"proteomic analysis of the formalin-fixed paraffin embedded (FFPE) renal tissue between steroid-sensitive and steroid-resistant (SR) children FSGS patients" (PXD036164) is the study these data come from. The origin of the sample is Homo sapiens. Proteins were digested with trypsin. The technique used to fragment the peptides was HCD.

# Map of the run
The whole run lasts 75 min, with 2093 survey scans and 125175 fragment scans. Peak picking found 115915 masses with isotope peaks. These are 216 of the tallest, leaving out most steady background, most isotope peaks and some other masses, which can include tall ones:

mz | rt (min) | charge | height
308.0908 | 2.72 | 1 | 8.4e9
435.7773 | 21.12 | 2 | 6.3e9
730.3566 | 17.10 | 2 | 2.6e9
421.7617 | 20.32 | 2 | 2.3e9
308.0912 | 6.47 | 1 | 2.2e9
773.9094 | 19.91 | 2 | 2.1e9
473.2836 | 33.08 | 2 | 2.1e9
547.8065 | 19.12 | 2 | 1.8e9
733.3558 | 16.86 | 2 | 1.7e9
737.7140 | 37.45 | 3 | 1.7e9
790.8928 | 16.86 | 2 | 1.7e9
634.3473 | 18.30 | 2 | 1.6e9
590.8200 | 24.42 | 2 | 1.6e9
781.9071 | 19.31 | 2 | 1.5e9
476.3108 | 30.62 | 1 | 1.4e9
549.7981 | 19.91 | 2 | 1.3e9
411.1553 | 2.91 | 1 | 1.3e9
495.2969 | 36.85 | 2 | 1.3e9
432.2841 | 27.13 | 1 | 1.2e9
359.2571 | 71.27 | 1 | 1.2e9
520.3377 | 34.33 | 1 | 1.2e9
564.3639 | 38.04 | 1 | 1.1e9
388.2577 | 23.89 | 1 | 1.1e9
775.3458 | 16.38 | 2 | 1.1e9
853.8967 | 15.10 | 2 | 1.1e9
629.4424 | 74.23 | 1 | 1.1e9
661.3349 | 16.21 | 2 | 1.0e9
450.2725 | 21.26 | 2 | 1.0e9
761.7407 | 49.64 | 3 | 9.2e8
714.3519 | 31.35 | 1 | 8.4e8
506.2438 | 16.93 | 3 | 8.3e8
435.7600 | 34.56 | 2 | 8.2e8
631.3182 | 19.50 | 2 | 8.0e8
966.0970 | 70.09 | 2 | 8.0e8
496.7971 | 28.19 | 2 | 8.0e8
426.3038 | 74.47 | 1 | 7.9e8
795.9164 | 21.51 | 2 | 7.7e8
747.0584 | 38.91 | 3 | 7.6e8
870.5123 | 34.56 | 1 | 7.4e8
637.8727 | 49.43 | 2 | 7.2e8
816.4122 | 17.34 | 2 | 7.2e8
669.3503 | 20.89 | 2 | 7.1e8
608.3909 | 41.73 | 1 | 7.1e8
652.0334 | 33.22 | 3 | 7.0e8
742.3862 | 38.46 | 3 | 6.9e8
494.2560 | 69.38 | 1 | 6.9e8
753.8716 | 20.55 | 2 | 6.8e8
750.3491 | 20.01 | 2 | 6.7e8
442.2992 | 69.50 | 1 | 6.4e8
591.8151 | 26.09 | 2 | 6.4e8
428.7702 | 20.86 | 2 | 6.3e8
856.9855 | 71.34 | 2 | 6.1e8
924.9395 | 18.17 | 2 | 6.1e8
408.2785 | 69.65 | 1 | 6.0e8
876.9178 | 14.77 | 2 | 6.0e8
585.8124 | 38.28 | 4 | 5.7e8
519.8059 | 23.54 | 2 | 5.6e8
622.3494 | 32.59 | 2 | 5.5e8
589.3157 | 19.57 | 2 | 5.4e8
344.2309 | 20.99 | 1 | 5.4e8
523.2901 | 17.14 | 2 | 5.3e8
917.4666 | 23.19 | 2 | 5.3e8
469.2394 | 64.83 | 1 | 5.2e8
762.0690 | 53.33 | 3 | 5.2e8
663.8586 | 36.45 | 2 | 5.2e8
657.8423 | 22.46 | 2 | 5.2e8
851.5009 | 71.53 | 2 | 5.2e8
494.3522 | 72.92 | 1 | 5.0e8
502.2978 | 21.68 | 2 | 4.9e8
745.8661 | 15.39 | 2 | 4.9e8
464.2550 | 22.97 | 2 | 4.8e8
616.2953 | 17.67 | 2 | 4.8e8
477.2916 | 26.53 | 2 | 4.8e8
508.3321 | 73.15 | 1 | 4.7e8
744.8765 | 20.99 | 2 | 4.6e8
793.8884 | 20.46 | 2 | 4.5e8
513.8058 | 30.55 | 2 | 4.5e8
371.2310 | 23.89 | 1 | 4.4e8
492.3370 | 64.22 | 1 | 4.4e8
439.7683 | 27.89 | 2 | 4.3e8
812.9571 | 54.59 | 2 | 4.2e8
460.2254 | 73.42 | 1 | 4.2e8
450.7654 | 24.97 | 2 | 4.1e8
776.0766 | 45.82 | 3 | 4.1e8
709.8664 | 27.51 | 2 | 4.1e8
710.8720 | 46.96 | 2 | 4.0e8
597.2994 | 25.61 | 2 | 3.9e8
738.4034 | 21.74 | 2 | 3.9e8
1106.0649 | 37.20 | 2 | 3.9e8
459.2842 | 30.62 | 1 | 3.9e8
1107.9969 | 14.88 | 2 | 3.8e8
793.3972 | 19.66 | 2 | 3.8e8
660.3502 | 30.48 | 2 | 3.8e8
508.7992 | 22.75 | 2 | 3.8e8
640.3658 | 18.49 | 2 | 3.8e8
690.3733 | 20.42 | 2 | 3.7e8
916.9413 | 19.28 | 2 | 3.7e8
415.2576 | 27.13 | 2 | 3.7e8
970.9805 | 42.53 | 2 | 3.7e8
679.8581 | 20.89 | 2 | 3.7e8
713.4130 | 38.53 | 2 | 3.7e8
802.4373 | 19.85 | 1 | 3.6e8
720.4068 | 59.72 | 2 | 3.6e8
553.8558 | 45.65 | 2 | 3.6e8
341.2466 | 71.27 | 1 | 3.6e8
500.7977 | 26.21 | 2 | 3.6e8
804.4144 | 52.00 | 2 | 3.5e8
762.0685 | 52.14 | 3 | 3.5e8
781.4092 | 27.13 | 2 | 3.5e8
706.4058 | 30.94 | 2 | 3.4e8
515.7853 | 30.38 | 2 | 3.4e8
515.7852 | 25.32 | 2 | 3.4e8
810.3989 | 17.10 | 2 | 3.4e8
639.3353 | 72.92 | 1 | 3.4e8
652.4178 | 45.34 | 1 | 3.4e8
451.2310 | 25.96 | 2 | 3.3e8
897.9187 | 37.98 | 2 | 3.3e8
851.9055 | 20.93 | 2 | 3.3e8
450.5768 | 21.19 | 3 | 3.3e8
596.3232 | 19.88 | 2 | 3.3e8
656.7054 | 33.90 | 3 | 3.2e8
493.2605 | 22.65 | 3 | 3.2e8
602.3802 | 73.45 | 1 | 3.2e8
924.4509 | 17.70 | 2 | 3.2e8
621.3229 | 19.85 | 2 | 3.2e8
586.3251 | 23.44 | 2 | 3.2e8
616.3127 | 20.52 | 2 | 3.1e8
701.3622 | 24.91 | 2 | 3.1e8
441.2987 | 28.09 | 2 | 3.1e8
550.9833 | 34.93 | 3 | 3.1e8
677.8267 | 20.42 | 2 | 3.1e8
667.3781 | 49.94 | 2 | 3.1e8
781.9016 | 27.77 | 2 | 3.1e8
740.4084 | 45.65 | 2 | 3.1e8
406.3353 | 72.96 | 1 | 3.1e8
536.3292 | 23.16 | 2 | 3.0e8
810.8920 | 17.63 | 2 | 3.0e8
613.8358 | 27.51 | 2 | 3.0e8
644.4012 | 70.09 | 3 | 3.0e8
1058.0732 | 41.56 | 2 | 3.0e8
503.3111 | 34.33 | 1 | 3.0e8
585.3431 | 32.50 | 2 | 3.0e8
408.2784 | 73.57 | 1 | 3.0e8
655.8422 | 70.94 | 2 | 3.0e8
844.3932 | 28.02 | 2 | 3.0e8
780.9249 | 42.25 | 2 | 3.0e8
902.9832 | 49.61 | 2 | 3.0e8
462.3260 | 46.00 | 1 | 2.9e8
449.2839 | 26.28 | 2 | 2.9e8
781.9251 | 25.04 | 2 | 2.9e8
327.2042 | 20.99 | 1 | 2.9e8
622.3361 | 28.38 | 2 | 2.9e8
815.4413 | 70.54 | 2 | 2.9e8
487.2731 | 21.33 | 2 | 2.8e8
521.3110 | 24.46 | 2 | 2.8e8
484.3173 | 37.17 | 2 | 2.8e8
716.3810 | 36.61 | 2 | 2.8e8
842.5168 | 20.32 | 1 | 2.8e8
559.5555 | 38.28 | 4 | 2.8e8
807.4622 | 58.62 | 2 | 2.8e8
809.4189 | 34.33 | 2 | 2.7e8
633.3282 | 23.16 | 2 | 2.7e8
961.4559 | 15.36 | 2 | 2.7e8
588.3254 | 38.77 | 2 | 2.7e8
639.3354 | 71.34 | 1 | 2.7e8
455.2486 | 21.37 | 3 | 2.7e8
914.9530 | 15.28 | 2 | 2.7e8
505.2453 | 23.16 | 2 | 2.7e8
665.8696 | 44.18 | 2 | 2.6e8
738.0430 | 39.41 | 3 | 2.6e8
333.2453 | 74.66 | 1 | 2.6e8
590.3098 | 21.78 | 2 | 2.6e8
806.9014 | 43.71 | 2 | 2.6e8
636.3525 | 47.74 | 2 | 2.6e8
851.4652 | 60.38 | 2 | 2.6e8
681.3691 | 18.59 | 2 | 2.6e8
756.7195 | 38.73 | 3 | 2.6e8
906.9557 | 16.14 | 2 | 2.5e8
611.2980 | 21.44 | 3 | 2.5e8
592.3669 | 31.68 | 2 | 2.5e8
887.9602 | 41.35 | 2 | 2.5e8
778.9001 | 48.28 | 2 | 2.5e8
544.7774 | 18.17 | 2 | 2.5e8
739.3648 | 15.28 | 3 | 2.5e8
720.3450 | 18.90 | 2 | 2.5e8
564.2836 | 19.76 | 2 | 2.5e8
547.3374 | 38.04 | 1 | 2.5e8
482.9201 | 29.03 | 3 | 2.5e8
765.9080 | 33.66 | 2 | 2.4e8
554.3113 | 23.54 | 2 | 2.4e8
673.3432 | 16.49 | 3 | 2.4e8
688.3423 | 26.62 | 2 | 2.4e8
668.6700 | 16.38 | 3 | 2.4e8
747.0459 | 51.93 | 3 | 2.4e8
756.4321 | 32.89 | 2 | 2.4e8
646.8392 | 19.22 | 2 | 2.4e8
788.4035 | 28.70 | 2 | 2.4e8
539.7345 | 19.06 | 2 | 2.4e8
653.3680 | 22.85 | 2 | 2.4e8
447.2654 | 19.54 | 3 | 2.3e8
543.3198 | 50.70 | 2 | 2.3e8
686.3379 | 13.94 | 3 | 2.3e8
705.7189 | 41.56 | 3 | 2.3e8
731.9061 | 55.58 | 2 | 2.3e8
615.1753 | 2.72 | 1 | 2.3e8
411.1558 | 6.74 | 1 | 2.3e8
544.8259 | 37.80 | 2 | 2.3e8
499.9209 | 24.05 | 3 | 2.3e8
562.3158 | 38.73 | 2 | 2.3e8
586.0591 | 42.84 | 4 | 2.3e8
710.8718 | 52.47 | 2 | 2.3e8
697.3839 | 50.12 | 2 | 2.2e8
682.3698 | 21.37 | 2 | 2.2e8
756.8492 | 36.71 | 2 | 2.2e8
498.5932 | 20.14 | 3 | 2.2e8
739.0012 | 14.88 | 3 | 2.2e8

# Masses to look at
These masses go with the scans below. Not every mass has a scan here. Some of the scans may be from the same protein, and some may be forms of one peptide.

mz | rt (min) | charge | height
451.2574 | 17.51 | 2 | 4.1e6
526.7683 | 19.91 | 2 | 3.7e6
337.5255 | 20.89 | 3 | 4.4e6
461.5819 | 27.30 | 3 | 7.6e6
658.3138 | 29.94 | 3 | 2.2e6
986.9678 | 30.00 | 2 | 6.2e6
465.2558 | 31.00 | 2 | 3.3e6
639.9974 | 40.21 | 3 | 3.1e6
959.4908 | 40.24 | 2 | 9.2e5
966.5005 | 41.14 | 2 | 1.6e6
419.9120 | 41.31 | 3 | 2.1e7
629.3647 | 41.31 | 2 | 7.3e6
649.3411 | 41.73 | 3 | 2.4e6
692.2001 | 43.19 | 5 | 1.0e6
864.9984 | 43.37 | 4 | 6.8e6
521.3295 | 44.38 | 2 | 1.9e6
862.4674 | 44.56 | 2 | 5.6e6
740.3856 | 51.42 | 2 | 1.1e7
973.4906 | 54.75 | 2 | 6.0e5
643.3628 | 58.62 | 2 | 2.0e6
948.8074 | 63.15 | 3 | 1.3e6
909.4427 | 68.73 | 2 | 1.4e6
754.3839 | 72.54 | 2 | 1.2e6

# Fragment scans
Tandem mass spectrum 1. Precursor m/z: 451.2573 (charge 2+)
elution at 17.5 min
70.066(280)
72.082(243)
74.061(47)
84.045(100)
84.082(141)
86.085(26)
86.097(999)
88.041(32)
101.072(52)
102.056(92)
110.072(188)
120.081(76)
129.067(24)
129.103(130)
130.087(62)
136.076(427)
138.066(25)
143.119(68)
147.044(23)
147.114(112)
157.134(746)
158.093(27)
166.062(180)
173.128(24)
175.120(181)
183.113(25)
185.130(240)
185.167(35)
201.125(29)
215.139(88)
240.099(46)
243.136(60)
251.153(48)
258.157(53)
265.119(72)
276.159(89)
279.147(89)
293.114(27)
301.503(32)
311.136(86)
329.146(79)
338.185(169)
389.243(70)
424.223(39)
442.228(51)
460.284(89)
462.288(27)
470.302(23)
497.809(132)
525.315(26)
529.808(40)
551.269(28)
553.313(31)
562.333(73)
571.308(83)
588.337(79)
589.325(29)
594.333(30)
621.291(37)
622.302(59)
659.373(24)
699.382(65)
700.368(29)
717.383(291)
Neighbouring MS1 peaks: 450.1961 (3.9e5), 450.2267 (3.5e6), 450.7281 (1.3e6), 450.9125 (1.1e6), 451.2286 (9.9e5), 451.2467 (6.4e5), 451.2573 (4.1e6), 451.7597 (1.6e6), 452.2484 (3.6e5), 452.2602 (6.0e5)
Fragment assignments: 86.097 (L/I immonium), 157.134 (a2), 717.383 (y6), 185.130 (b2), 84.082 (K-17 immonium), 129.103 (y1-18), 147.114 (y1), 84.045 (E-18 immonium), 102.056 (E immonium), 460.284 (y4), 276.159 (y2), 215.139 (internal-LE-28), 311.136 (internal-EQA-18), 571.308 (y5-17), 329.146 (internal-EQA), 588.337 (y5), 389.243 (y3), 699.382 (y6-18), 130.087 (y1-17), 243.136 (internal-LE), 101.072 (Q immonium), 442.228 (b4), 424.223 (b4-18), 700.368 (y6-17)
Peptide: ALEQALEK
Confidence: very strong
Source protein: Aminopeptidase N (ANPEP, P15144)

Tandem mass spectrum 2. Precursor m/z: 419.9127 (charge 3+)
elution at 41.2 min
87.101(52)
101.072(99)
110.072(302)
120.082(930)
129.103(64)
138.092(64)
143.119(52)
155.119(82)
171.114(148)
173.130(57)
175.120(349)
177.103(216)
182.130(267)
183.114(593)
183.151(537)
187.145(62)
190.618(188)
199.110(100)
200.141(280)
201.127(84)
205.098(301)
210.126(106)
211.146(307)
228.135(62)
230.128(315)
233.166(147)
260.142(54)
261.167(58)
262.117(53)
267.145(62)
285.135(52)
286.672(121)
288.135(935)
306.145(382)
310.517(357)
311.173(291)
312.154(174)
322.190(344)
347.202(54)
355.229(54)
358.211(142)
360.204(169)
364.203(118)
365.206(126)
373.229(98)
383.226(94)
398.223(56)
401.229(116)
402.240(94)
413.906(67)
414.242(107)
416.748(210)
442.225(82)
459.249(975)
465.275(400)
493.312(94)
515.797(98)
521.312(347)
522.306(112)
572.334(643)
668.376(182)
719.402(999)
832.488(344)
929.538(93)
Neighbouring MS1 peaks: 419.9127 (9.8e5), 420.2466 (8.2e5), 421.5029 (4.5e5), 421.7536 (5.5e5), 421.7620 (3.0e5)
Fragment assignments: 719.402 (y5), 459.249 (y3), 120.082 (F immonium), 572.334 (y4), 183.114 (internal-VT-18), 183.151 (internal-PL-28), 465.275 (y7^2+), 310.517 (y7^3+), 175.120 (y1), 521.312 (b5-18), 322.190 (y2), 832.488 (y6), 230.128 (y3^2+), 211.146 (internal-PL), 110.072 (H immonium), 311.173 (b3-18), 200.141 (a2), 416.748 (y6^2+), 668.376 (b6-18), 312.154 (b3-17), 360.204 (y5^2+), 171.114 (internal-TP-28), 286.672 (y4^2+), 210.126 (b2-18), 199.110 (internal-TP), 101.072 (a1), 515.797 (y8^2+), 929.538 (y7), 201.127 (internal-VT), 442.225 (y3-17), 413.906 (precursor-18^3+), 228.135 (b2), 173.130 (internal-VT-28), 398.223 (internal-FIH), 285.135 (internal-HF)
Peptide: QVTPLFIHFR
Confidence: very strong
Source protein: Aminopeptidase N (ANPEP, P15144)

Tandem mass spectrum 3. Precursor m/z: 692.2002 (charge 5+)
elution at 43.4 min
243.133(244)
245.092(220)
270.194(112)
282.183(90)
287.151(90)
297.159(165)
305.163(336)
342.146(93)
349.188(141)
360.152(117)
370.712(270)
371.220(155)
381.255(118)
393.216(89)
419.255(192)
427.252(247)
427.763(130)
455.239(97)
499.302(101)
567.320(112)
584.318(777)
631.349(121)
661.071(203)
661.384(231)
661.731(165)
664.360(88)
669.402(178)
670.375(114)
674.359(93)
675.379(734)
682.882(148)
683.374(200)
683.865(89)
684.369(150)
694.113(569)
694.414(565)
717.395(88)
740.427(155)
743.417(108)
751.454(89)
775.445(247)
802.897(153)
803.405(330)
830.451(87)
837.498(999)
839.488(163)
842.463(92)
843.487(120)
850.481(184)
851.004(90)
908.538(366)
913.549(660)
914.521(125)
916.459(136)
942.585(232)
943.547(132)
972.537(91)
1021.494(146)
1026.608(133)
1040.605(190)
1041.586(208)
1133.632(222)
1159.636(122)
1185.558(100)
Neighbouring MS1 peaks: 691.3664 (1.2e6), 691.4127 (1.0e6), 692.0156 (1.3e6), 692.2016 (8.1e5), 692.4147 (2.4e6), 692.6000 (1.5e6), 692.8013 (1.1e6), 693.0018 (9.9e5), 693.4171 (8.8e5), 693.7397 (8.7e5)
Fragment assignments: 837.498 (y9), 908.538 (y10), 775.445 (b26^3+), 1133.632 (y12), 419.255 (y9^2+), 1040.605 (b24^2+), 850.481 (b28^3+), 669.402 (y7), 297.159 (internal-PQA), 740.427 (y8), 943.547 (b12-18), 381.255 (b4), 567.320 (y12^2+), 499.302 (y5), 282.183 (internal-PLA), 830.451 (b11-18)
Peptide: VPLAGAAGGPGIGR[+28.0313]AAGR[+28.0313]GIPAGVPM[+15.9949]PQAPAGLAGPVR
Confidence: very weak
Competing matches: VPLAGAAGGP[+15.9949]GIGR[+28.0313]AAGR[+28.0313]GIPAGVPMPQAPAGLAGPVR [very weak]
The site of the modification is ambiguous.
Source protein: Small nuclear ribonucleoprotein-associated proteins B and B' (SNRPB, P14678), if the peptide is right

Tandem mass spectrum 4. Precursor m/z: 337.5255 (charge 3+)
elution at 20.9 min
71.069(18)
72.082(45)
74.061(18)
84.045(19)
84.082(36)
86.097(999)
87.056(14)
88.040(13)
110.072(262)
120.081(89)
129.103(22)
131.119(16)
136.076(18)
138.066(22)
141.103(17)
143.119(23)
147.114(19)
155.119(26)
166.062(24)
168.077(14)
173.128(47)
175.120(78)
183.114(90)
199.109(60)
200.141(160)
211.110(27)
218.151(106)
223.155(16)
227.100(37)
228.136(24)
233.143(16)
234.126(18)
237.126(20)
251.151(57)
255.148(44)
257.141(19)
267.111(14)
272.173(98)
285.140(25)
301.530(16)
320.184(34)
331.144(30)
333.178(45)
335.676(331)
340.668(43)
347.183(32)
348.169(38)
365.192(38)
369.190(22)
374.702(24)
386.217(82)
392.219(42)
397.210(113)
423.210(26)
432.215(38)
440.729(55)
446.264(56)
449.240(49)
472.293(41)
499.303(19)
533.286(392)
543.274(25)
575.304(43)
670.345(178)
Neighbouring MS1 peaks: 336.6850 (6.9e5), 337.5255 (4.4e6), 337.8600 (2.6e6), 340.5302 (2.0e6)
Fragment assignments: 86.097 (L/I immonium), 533.286 (y4), 335.676 (y5^2+), 110.072 (H immonium), 670.345 (y5), 200.141 (a2), 272.173 (y2), 120.081 (F immonium), 386.217 (y3), 175.120 (y1), 251.151 (internal-LH), 440.729 (y7-17^2+), 449.240 (y7^2+), 255.148 (y2-17), 392.219 (y6^2+), 365.192 (internal-NLH), 211.110 (b2-17), 228.136 (b2), 369.190 (y3-17), 223.155 (internal-LH-28), 87.056 (N immonium)
Peptide: LNLHFNPR
Confidence: very strong
Source protein: Galectin-2 (LGALS2, P05162)

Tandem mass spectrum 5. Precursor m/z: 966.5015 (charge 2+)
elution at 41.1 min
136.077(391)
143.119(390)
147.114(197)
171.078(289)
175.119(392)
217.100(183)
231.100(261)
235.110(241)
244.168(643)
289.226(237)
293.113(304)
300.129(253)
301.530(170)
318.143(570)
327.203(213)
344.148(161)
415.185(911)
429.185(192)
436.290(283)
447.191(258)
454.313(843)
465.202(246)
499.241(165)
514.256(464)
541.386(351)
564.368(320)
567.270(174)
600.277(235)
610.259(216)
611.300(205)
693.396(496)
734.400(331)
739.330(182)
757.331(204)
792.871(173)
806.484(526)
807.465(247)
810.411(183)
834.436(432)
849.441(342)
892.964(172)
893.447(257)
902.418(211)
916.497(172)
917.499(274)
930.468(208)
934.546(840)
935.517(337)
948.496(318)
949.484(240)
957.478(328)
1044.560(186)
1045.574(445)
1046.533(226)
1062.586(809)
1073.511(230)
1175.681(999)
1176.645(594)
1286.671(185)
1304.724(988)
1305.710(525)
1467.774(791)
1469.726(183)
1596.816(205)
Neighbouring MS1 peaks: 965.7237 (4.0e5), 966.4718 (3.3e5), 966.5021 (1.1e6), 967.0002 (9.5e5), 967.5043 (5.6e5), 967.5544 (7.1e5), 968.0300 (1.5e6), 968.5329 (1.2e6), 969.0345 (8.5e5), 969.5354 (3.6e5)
Fragment assignments: 1175.681 (y9), 1304.724 (y10), 934.546 (y7), 1062.586 (y8), 1467.774 (y11), 318.143 (b3-18), 806.484 (y6), 693.396 (y5), 1045.574 (y8-17), 136.077 (Y immonium), 849.441 (y13^2+), 734.400 (y11^2+), 957.478 (precursor-18^2+), 293.113 (internal-EY), 436.290 (y3), 917.499 (y7-17), 231.100 (internal-TE), 447.191 (b4-18), 893.447 (b14^2+), 465.202 (b4), 235.110 (b2), 289.226 (y2), 610.259 (b5-18), 1596.816 (y12), 147.114 (y1), 217.100 (b2-18), 892.964 (y14^2+)
Peptide: FSTEYELQQLEQFK[+14.0157]K
Confidence: moderate
Competing matches: FSTEYELQQLEQFKK[+14.0157] [very weak]
The site of the modification is ambiguous.
Source protein: Aminopeptidase N (ANPEP, P15144)

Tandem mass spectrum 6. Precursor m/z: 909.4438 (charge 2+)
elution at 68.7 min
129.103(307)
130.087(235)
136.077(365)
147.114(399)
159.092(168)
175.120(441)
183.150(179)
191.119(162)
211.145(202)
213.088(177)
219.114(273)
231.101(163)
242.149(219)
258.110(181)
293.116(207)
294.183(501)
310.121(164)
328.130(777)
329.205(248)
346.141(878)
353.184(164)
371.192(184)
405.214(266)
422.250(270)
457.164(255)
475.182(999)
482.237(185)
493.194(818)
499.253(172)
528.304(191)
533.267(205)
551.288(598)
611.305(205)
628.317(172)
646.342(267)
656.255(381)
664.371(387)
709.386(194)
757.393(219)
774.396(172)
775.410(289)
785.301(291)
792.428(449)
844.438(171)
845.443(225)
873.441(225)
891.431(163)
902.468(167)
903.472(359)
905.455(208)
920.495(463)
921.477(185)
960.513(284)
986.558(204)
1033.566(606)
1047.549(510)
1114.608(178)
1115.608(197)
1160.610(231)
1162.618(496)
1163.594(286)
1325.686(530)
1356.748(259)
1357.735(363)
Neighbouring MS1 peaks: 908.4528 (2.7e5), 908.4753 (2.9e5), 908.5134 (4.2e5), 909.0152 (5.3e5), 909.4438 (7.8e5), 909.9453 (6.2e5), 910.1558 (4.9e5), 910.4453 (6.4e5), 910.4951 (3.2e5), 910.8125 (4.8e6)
Fragment assignments: 475.182 (b4-18), 346.141 (b3-18), 493.194 (b4), 1033.566 (y8), 551.288 (y4), 1325.686 (y10), 294.183 (y2), 1162.618 (y9), 920.495 (y7), 792.428 (y6), 147.114 (y1), 664.371 (y5), 656.255 (b5), 136.077 (Y immonium), 903.472 (y7-17), 129.103 (y1-18), 785.301 (b6), 775.410 (y6-17), 422.250 (y3), 405.214 (y3-17), 130.087 (y1-17), 242.149 (internal-LQ), 293.116 (internal-EY), 533.267 (y4-18), 371.192 (internal-ELQ), 258.110 (internal-EQ), 213.088 (internal-TE-18), 499.253 (internal-ELQQ), 902.468 (y7-18), 353.184 (internal-ELQ-18), 231.101 (internal-TE)
Peptide: [+27.9949]-FSTEYELQQLEQFK
Confidence: strong
Source protein: Aminopeptidase N (ANPEP, P15144)

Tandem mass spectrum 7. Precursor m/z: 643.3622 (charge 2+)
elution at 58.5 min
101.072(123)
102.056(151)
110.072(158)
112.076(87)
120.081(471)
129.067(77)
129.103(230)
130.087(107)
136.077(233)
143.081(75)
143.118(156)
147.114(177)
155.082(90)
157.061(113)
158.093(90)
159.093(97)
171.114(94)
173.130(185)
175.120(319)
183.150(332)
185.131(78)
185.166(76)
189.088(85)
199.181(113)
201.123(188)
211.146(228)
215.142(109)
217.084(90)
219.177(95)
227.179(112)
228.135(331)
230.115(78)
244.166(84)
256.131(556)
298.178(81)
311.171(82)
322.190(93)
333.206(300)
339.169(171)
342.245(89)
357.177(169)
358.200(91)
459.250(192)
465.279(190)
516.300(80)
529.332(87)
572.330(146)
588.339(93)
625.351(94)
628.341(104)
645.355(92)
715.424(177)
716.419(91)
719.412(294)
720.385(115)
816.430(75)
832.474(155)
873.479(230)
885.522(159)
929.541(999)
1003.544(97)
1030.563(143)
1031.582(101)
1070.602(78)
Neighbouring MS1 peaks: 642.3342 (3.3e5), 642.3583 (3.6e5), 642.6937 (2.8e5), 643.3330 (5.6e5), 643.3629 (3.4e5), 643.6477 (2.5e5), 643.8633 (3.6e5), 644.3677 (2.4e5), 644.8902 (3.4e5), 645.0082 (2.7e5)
Compared with scan 2, this peptide measures about 27.99 Da heavier. The peaks in common include that scan's y1, y2, y3, y4, y5, y6, y7 and y7^2+. Shifted by that mass: scan 2's b2 to 256.131.
Fragment assignments: 929.541 (y7), 256.131 (b2), 120.081 (F immonium), 183.150 (internal-PL-28), 228.135 (a2), 175.120 (y1), 719.412 (y5), 211.146 (internal-PL), 459.250 (y3), 465.279 (y7^2+), 201.123 (internal-VT), 173.130 (internal-VT-28), 339.169 (b3-18), 357.177 (b3), 110.072 (H immonium), 832.474 (y6), 572.330 (y4), 1030.563 (y8), 101.072 (Q immonium), 157.061 (b1), 322.190 (y2), 158.093 (y1-17), 298.178 (internal-VTP), 129.067 (a1)
Peptide: [+27.9949]-QVTPLFIHFR
Confidence: strong
Source protein: Aminopeptidase N (ANPEP, P15144)

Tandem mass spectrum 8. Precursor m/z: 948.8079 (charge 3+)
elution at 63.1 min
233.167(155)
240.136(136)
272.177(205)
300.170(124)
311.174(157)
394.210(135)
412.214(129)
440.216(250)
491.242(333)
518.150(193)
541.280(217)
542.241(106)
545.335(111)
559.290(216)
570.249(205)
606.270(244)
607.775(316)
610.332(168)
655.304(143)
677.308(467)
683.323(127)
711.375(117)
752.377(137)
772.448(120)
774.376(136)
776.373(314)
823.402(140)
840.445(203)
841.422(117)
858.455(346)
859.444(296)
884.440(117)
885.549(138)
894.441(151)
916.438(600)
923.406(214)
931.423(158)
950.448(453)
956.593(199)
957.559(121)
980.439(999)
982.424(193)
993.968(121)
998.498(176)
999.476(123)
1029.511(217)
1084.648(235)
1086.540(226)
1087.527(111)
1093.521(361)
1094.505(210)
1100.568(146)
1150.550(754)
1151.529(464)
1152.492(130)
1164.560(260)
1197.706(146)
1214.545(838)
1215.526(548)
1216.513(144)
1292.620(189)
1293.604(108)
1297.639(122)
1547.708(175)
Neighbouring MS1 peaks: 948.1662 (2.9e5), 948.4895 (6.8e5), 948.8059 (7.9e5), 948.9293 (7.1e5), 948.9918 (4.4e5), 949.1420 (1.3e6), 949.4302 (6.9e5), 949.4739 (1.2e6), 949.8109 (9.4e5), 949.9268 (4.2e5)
Fragment assignments: 980.439 (y9), 916.438 (y9-64), 677.308 (y6), 1093.521 (y10), 858.455 (b8), 491.242 (y4), 776.373 (y7), 1164.560 (y11), 440.216 (internal-PVQD), 606.270 (y5), 559.290 (internal-PAAATF), 923.406 (y8), 272.177 (a2), 840.445 (b8-18), 1292.620 (y13), 1547.708 (y16), 610.332 (b6), 311.174 (internal-PAAA), 774.376 (y16^2+), 240.136 (internal-PAA), 300.170 (b2), 1297.639 (b12), 993.968 (y20^2+), 711.375 (b7)
Peptide: WLPAAATFPVQDPASGAALGM[+15.9949]VADC[+57.0215]GVR
Confidence: very strong
Source protein: Succinate-semialdehyde dehydrogenase, mitochondrial (ALDH5A1, P51649)

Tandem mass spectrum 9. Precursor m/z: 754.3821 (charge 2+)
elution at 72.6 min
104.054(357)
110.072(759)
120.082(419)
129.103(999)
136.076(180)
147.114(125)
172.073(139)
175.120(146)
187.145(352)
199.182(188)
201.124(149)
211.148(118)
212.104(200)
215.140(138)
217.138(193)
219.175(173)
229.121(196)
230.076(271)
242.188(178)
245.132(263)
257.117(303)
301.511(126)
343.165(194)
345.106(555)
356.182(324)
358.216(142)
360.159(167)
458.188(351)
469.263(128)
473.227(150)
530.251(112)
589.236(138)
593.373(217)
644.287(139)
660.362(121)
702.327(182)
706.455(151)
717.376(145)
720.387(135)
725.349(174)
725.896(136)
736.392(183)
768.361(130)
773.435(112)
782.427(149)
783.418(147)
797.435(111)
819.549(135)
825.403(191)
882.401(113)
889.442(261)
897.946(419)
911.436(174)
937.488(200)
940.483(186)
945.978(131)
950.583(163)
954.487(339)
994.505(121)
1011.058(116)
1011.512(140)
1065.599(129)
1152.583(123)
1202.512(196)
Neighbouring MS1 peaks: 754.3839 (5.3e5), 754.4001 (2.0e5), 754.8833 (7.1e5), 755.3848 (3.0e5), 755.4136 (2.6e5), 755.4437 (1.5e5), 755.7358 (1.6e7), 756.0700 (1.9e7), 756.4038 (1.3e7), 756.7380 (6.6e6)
Fragment assignments: 129.103 (y1-18), 120.082 (F immonium), 356.182 (b3), 257.117 (b2), 229.121 (a2), 911.436 (y7), 725.349 (y6), 783.418 (b6), 469.263 (b4), 147.114 (y1), 1152.583 (y9)
Peptide: [+27.9949]-EVVLQWFTENSK
Confidence: weak
Source protein: Aminopeptidase N (ANPEP, P15144), if the peptide is right

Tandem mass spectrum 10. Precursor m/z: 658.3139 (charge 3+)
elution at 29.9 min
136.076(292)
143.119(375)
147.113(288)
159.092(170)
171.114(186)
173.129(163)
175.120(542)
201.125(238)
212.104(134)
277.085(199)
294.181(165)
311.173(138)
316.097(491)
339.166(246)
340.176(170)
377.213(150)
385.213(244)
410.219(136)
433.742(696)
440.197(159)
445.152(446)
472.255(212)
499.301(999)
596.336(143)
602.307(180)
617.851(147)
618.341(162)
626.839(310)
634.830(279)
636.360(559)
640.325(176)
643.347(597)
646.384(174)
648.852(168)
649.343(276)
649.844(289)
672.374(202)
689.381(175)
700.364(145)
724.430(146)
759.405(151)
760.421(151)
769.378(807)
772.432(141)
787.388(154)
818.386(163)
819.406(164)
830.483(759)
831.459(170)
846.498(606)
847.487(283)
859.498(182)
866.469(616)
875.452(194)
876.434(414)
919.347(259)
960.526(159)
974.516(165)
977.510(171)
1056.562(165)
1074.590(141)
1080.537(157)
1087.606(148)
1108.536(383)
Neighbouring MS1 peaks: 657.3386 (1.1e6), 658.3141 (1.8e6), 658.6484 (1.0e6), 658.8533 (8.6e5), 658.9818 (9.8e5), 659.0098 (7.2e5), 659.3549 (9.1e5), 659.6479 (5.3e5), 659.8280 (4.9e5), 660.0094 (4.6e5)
Fragment assignments: 499.301 (y4), 846.498 (y7), 643.347 (y11^2+), 636.360 (y5), 175.120 (y1), 445.152 (b3), 634.830 (y11-17^2+), 385.213 (y3-17), 472.255 (y8-17^2+), 159.092 (W immonium), 960.526 (y8), 700.364 (y12^2+), 1074.590 (y9)
Peptide: [-17.0265]-QWM[+15.9949]ENPNNNPIHPNLR
Confidence: very strong
Source protein: Aminopeptidase N (ANPEP, P15144)

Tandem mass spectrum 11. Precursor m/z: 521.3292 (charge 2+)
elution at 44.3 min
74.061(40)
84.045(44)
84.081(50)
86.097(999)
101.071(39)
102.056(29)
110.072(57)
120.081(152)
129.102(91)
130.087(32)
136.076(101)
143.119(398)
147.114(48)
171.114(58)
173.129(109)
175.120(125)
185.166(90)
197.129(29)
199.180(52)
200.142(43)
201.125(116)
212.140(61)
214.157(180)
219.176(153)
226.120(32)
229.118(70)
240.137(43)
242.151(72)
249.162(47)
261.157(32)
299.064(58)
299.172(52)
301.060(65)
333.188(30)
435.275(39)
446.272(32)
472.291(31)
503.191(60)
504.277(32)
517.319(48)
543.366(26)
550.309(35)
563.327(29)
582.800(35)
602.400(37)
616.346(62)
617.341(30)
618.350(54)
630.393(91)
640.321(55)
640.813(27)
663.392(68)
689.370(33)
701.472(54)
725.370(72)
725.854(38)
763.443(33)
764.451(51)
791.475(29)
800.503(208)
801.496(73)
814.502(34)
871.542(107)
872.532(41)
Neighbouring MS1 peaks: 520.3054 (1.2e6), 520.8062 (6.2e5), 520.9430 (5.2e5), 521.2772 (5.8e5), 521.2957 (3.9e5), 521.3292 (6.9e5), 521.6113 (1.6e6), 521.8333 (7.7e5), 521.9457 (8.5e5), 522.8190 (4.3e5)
Fragment assignments: 86.097 (L/I immonium), 143.119 (a1), 800.503 (y8), 214.157 (a2), 175.120 (y1), 201.125 (internal-LS), 173.129 (internal-LS-28), 871.542 (y9), 630.393 (y6), 242.151 (b2), 171.114 (b1), 299.172 (b3), 543.366 (y5)
Peptide: [+57.0215]-LAGLSAALLR
Confidence: strong
Source protein: Succinate-semialdehyde dehydrogenase, mitochondrial (ALDH5A1, P51649)

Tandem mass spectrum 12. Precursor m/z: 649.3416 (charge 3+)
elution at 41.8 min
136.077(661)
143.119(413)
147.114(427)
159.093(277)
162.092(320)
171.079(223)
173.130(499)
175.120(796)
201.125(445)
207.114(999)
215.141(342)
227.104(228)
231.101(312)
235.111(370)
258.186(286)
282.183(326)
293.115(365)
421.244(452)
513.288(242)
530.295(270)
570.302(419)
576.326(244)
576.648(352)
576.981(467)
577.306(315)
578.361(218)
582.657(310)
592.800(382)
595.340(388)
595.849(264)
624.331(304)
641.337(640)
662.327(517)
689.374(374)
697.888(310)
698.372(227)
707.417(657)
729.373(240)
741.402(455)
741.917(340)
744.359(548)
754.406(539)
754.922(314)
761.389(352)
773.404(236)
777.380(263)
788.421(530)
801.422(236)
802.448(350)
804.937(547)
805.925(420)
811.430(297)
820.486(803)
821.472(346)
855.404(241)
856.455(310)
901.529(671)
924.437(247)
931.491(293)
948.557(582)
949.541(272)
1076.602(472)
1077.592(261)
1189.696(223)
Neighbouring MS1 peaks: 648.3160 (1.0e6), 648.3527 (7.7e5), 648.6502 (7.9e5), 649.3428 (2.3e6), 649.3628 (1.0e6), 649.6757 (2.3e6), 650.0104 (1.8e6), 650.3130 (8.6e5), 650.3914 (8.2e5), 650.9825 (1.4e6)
Fragment assignments: 207.114 (a2), 820.486 (y6), 136.077 (Y immonium), 707.417 (y5), 948.557 (y7), 1076.602 (y8), 741.402 (y11^2+), 147.114 (y1), 805.925 (y12^2+), 595.340 (y9^2+), 235.111 (b2), 856.455 (y13^2+), 530.295 (y8-17^2+), 1189.696 (y9), 578.361 (y4)
Peptide: FSTEYELQQLEQFK[+28.0313]K
Confidence: strong
Source protein: Aminopeptidase N (ANPEP, P15144)

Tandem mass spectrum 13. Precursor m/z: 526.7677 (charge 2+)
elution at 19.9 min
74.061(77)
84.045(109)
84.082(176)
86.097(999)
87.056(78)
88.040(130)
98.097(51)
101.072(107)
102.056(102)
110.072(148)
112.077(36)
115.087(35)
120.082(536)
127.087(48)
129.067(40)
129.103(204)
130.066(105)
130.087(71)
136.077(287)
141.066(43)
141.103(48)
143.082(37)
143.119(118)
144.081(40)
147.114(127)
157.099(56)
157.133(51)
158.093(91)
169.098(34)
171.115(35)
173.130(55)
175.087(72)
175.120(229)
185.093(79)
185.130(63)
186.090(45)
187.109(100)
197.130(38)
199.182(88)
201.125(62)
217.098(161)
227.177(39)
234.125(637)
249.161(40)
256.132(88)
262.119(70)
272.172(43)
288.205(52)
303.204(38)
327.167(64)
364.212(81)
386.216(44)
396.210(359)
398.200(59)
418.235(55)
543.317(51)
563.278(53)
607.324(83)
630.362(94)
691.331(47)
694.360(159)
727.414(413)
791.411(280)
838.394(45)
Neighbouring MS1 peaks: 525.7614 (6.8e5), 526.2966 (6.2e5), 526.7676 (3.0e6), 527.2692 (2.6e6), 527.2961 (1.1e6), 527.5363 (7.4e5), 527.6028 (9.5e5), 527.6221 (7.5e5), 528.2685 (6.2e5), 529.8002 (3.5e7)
Fragment assignments: 86.097 (L/I immonium), 234.125 (a2), 120.082 (F immonium), 727.414 (y7-64), 396.210 (y7^2+), 791.411 (y7), 175.120 (y1), 694.360 (y6), 630.362 (y6-64), 158.093 (y1-17), 256.132 (internal-PSA), 607.324 (y5), 364.212 (y7-64^2+), 185.093 (internal-PS), 87.056 (a1), 74.061 (T immonium), 262.119 (b2), 157.099 (internal-PS-28)
Peptide: NFPSAM[+15.9949]ITR
Confidence: strong
Source protein: Succinate-semialdehyde dehydrogenase, mitochondrial (ALDH5A1, P51649)

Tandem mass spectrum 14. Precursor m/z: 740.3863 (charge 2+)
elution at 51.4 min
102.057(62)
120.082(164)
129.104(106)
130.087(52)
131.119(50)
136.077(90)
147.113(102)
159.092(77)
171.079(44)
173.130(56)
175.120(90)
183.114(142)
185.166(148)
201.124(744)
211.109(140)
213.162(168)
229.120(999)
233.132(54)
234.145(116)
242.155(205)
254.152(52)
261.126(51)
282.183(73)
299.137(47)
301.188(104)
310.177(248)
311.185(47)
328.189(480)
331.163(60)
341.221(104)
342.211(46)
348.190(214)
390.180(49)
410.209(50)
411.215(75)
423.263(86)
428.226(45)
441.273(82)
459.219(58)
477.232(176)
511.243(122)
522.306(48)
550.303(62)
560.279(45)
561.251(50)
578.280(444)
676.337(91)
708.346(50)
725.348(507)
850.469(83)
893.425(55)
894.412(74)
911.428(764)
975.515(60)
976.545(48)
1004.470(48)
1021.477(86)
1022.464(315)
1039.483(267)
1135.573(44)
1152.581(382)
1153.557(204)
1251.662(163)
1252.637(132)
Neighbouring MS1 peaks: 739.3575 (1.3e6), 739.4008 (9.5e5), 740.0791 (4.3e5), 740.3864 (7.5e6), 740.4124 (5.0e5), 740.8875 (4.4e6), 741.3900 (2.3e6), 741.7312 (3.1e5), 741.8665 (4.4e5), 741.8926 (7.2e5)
Fragment assignments: 229.120 (b2), 911.428 (y7), 201.124 (a2), 725.348 (y6), 328.189 (b3), 578.280 (y5), 1152.581 (y9), 1022.464 (y8-17), 1039.483 (y8), 310.177 (b3-18), 348.190 (y3), 477.232 (y4), 213.162 (internal-VL), 120.082 (F immonium), 185.166 (internal-VL-28), 211.109 (b2-18), 511.243 (y8-18^2+), 234.145 (y2), 129.104 (y1-18), 341.221 (internal-VLQ), 147.113 (y1), 423.263 (b4-18), 1021.477 (y8-18), 441.273 (b4), 159.092 (W immonium), 894.412 (y7-17), 102.057 (a1), 331.163 (y3-17), 459.219 (y4-18), 893.425 (y7-18), 130.087 (y1-17), 561.251 (y5-17)
Peptide: EVVLQWFTENSK
Confidence: very strong
Source protein: Aminopeptidase N (ANPEP, P15144)

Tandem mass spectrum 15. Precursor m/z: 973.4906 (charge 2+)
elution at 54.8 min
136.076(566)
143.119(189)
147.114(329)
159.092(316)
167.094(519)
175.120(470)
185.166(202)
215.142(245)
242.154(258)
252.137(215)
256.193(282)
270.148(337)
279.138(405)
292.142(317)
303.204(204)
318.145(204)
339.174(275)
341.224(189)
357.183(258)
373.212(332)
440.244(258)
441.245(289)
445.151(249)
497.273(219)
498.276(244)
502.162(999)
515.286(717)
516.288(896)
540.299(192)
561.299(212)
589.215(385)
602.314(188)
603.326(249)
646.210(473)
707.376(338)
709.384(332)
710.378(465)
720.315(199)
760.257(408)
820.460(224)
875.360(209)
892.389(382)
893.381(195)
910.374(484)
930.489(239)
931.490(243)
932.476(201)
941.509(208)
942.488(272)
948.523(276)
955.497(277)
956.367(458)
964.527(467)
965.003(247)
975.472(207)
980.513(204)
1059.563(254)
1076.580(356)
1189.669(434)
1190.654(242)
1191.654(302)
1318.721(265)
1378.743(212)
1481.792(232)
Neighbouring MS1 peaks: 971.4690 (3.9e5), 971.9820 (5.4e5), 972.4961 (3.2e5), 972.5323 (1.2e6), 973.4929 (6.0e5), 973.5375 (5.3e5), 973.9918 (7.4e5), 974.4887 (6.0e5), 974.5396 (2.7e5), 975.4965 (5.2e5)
The same neutral mass as scan 12, at another charge, but 13 min later. A modification may sit on another residue here, which would move the fragments between the two sites. The peaks in common include that scan's y1, y8 and y9.
Fragment assignments: 136.076 (Y immonium), 1189.669 (y9), 1076.580 (y8), 707.376 (y5), 147.114 (y1), 948.523 (y7), 1318.721 (y10), 1059.563 (y8-17), 931.490 (y7-17), 1481.792 (y11), 820.460 (y6), 561.299 (y4-17), 318.145 (b3-18), 303.204 (y2)
Peptide: FSTEYELQQLEQFK[+27.9949]K
Confidence: strong
Source protein: Aminopeptidase N (ANPEP, P15144)

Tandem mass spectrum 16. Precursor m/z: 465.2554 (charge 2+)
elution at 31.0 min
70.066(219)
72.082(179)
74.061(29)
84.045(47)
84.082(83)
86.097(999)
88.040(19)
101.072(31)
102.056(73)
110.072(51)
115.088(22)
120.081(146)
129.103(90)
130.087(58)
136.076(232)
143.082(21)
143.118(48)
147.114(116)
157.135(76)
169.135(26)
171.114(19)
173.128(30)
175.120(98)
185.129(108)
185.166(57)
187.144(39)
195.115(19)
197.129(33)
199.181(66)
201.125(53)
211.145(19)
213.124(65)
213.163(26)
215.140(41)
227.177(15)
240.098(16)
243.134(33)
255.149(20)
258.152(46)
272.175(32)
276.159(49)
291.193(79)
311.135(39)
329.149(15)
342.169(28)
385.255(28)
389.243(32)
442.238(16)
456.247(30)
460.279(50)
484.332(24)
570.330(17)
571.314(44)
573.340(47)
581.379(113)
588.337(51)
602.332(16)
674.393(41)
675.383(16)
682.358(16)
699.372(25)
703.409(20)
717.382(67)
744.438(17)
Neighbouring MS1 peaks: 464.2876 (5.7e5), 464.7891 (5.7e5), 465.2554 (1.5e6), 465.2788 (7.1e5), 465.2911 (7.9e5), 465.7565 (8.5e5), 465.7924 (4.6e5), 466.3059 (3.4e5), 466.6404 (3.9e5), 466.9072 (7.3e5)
Compared with scan 1, the neutral mass is about 28.00 Da heavier. The peaks in common include that scan's y1, y2, y3, y4, y5 and y6. Shifted by that mass: that scan's b2 to 213.124.
Fragment assignments: 86.097 (L/I immonium), 147.114 (y1), 185.129 (a2), 129.103 (y1-18), 84.082 (K-17 immonium), 102.056 (E immonium), 717.382 (y6), 213.124 (b2), 130.087 (y1-17), 588.337 (y5), 460.279 (y4), 276.159 (y2), 84.045 (E-18 immonium), 571.314 (y5-17), 215.140 (internal-LE-28), 311.135 (internal-EQA-18), 243.134 (internal-LE), 389.243 (y3), 101.072 (Q immonium), 456.247 (precursor-18^2+), 342.169 (b3), 699.372 (y6-18), 195.115 (b2-18), 570.330 (y5-18), 329.149 (internal-EQA)
Peptide: [+27.9949]-ALEQALEK
Confidence: strong
Source protein: Aminopeptidase N (ANPEP, P15144)

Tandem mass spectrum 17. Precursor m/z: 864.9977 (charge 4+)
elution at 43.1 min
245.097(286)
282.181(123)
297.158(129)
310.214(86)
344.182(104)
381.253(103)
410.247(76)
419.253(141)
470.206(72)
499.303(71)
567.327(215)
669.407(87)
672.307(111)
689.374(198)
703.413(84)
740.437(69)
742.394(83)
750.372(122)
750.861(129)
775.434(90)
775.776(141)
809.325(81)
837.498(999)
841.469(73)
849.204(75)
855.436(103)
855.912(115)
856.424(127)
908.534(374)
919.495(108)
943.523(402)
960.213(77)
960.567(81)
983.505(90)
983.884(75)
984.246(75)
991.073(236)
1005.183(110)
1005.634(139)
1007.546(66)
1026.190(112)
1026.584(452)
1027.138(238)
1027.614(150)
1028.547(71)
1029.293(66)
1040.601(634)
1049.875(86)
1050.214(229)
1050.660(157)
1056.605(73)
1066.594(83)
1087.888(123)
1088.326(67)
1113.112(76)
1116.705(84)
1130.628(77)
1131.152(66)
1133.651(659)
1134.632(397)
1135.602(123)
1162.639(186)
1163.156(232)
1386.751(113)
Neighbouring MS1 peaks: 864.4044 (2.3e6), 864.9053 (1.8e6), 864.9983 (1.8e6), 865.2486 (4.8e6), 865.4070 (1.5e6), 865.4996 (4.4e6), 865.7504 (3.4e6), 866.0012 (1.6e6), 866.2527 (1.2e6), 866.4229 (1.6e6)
Fragment assignments: 837.498 (y9), 1133.651 (y12), 1040.601 (b24^2+), 943.523 (b12-18), 908.534 (y10), 245.097 (internal-PM[+15.9949]), 991.073 (b23^2+), 567.327 (y12^2+), 689.374 (y14^2+), 1162.639 (b26^2+), 419.253 (y9^2+), 297.158 (internal-PQA), 282.181 (internal-PLA), 381.253 (b4), 775.434 (b26^3+), 669.407 (y7), 310.214 (b3), 470.206 (internal-PM[+15.9949]PQ), 499.303 (y5), 740.437 (y8)
Peptide: VPLAGAAGGPGIGR[+28.0313]AAGR[+28.0313]GIPAGVPM[+15.9949]PQAPAGLAGPVR
Confidence: very weak
Competing matches: VPLAGAAGGPGIGR[+28.0313]AAGR[+28.0313]GIPAGVP[+15.9949]MPQAPAGLAGPVR [very weak]
The site of the modification is ambiguous.
Source protein: Small nuclear ribonucleoprotein-associated proteins B and B' (SNRPB, P14678), if the peptide is right

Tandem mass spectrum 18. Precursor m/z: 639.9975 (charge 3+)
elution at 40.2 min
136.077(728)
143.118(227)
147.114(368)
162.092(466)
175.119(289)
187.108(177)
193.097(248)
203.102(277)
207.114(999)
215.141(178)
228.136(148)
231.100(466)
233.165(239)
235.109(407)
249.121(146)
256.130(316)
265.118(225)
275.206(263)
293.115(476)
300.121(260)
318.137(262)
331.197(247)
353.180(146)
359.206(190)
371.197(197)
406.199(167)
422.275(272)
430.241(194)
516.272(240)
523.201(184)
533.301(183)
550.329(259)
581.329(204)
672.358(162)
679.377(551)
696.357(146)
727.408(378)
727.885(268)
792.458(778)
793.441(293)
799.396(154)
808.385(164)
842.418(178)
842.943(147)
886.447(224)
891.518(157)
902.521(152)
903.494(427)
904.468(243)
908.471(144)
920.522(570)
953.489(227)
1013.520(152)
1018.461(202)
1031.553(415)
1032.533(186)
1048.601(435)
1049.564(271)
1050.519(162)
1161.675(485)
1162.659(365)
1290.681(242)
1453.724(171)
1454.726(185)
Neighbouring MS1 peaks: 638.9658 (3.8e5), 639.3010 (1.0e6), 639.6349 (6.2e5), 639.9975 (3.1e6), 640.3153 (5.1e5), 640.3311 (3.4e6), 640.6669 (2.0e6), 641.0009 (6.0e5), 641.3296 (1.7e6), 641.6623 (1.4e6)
Compared with scan 15, this peptide measures about 28.00 Da lighter. The peaks in common include that scan's y1. Shifted by that mass: scan 15's y2 to 275.206, y5 to 679.377, y6 to 792.458, y7 to 920.522, y9 to 1161.675.
Fragment assignments: 207.114 (a2), 792.458 (y6), 136.077 (Y immonium), 920.522 (y7), 679.377 (y5), 1161.675 (y9), 293.115 (internal-EY), 903.494 (y7-17), 1031.553 (y8-17), 235.109 (b2), 147.114 (y1), 422.275 (y3), 275.206 (y2), 550.329 (y4), 1290.681 (y10), 516.272 (y8-17^2+), 265.118 (internal-EY-28), 886.447 (b14^2+), 581.329 (y9^2+), 523.201 (internal-TEYE), 533.301 (y4-17), 842.418 (y13^2+), 406.199 (internal-YEL), 902.521 (y7-18)
Peptide: FSTEYELQQLEQFKK
Confidence: very strong
Source protein: Aminopeptidase N (ANPEP, P15144)

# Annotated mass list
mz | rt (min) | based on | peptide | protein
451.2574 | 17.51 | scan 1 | ALEQALEK | ANPEP
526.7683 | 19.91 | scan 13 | NFPSAM[+15.9949]ITR | ALDH5A1
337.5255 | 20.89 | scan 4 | LNLHFNPR | LGALS2
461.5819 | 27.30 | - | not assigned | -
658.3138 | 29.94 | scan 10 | [-17.0265]-QWM[+15.9949]ENPNNNPIHPNLR | ANPEP
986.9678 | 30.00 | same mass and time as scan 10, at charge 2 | [-17.0265]-QWM[+15.9949]ENPNNNPIHPNLR | ANPEP
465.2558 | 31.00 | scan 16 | [+27.9949]-ALEQALEK | ANPEP
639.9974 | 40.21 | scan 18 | FSTEYELQQLEQFKK | ANPEP
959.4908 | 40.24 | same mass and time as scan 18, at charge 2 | FSTEYELQQLEQFKK | ANPEP
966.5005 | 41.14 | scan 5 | FSTEYELQQLEQFK[+14.0157]K (site uncertain) | ANPEP
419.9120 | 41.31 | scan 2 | QVTPLFIHFR | ANPEP
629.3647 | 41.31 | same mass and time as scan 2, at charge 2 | QVTPLFIHFR | ANPEP
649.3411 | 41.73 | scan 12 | FSTEYELQQLEQFK[+28.0313]K | ANPEP
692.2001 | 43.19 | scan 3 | VPLAGAAGGPGIGR[+28.0313]AAGR[+28.0313]GIPAGVPM[+15.9949]PQAPAGLAGPVR (only a guess) | SNRPB, if the peptide is right
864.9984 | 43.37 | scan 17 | VPLAGAAGGPGIGR[+28.0313]AAGR[+28.0313]GIPAGVPM[+15.9949]PQAPAGLAGPVR (only a guess) | SNRPB, if the peptide is right
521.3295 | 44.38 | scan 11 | [+57.0215]-LAGLSAALLR | ALDH5A1
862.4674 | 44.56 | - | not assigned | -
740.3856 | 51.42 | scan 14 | EVVLQWFTENSK | ANPEP
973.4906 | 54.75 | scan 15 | FSTEYELQQLEQFK[+27.9949]K | ANPEP
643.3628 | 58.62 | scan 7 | [+27.9949]-QVTPLFIHFR | ANPEP
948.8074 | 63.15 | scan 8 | WLPAAATFPVQDPASGAALGM[+15.9949]VADC[+57.0215]GVR | ALDH5A1
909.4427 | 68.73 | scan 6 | [+27.9949]-FSTEYELQQLEQFK | ANPEP
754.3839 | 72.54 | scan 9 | [+27.9949]-EVVLQWFTENSK (only a guess) | ANPEP, if the peptide is right

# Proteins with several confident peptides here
- Scans 1, 2, 5, 6, 7, 10, 12, 14, 15, 16 and 18: 6 peptides of Aminopeptidase N (ANPEP, P15144). These scans cover residues 725-734, 778-793, 909-923, 936-943 and 956-967 of its 967 residues. Scan 9 may belong here too.
- Scans 8, 11 and 13: 3 peptides of Succinate-semialdehyde dehydrogenase, mitochondrial (ALDH5A1, P51649). These scans cover residues 51-60, 69-96 and 205-213 of its 535 residues.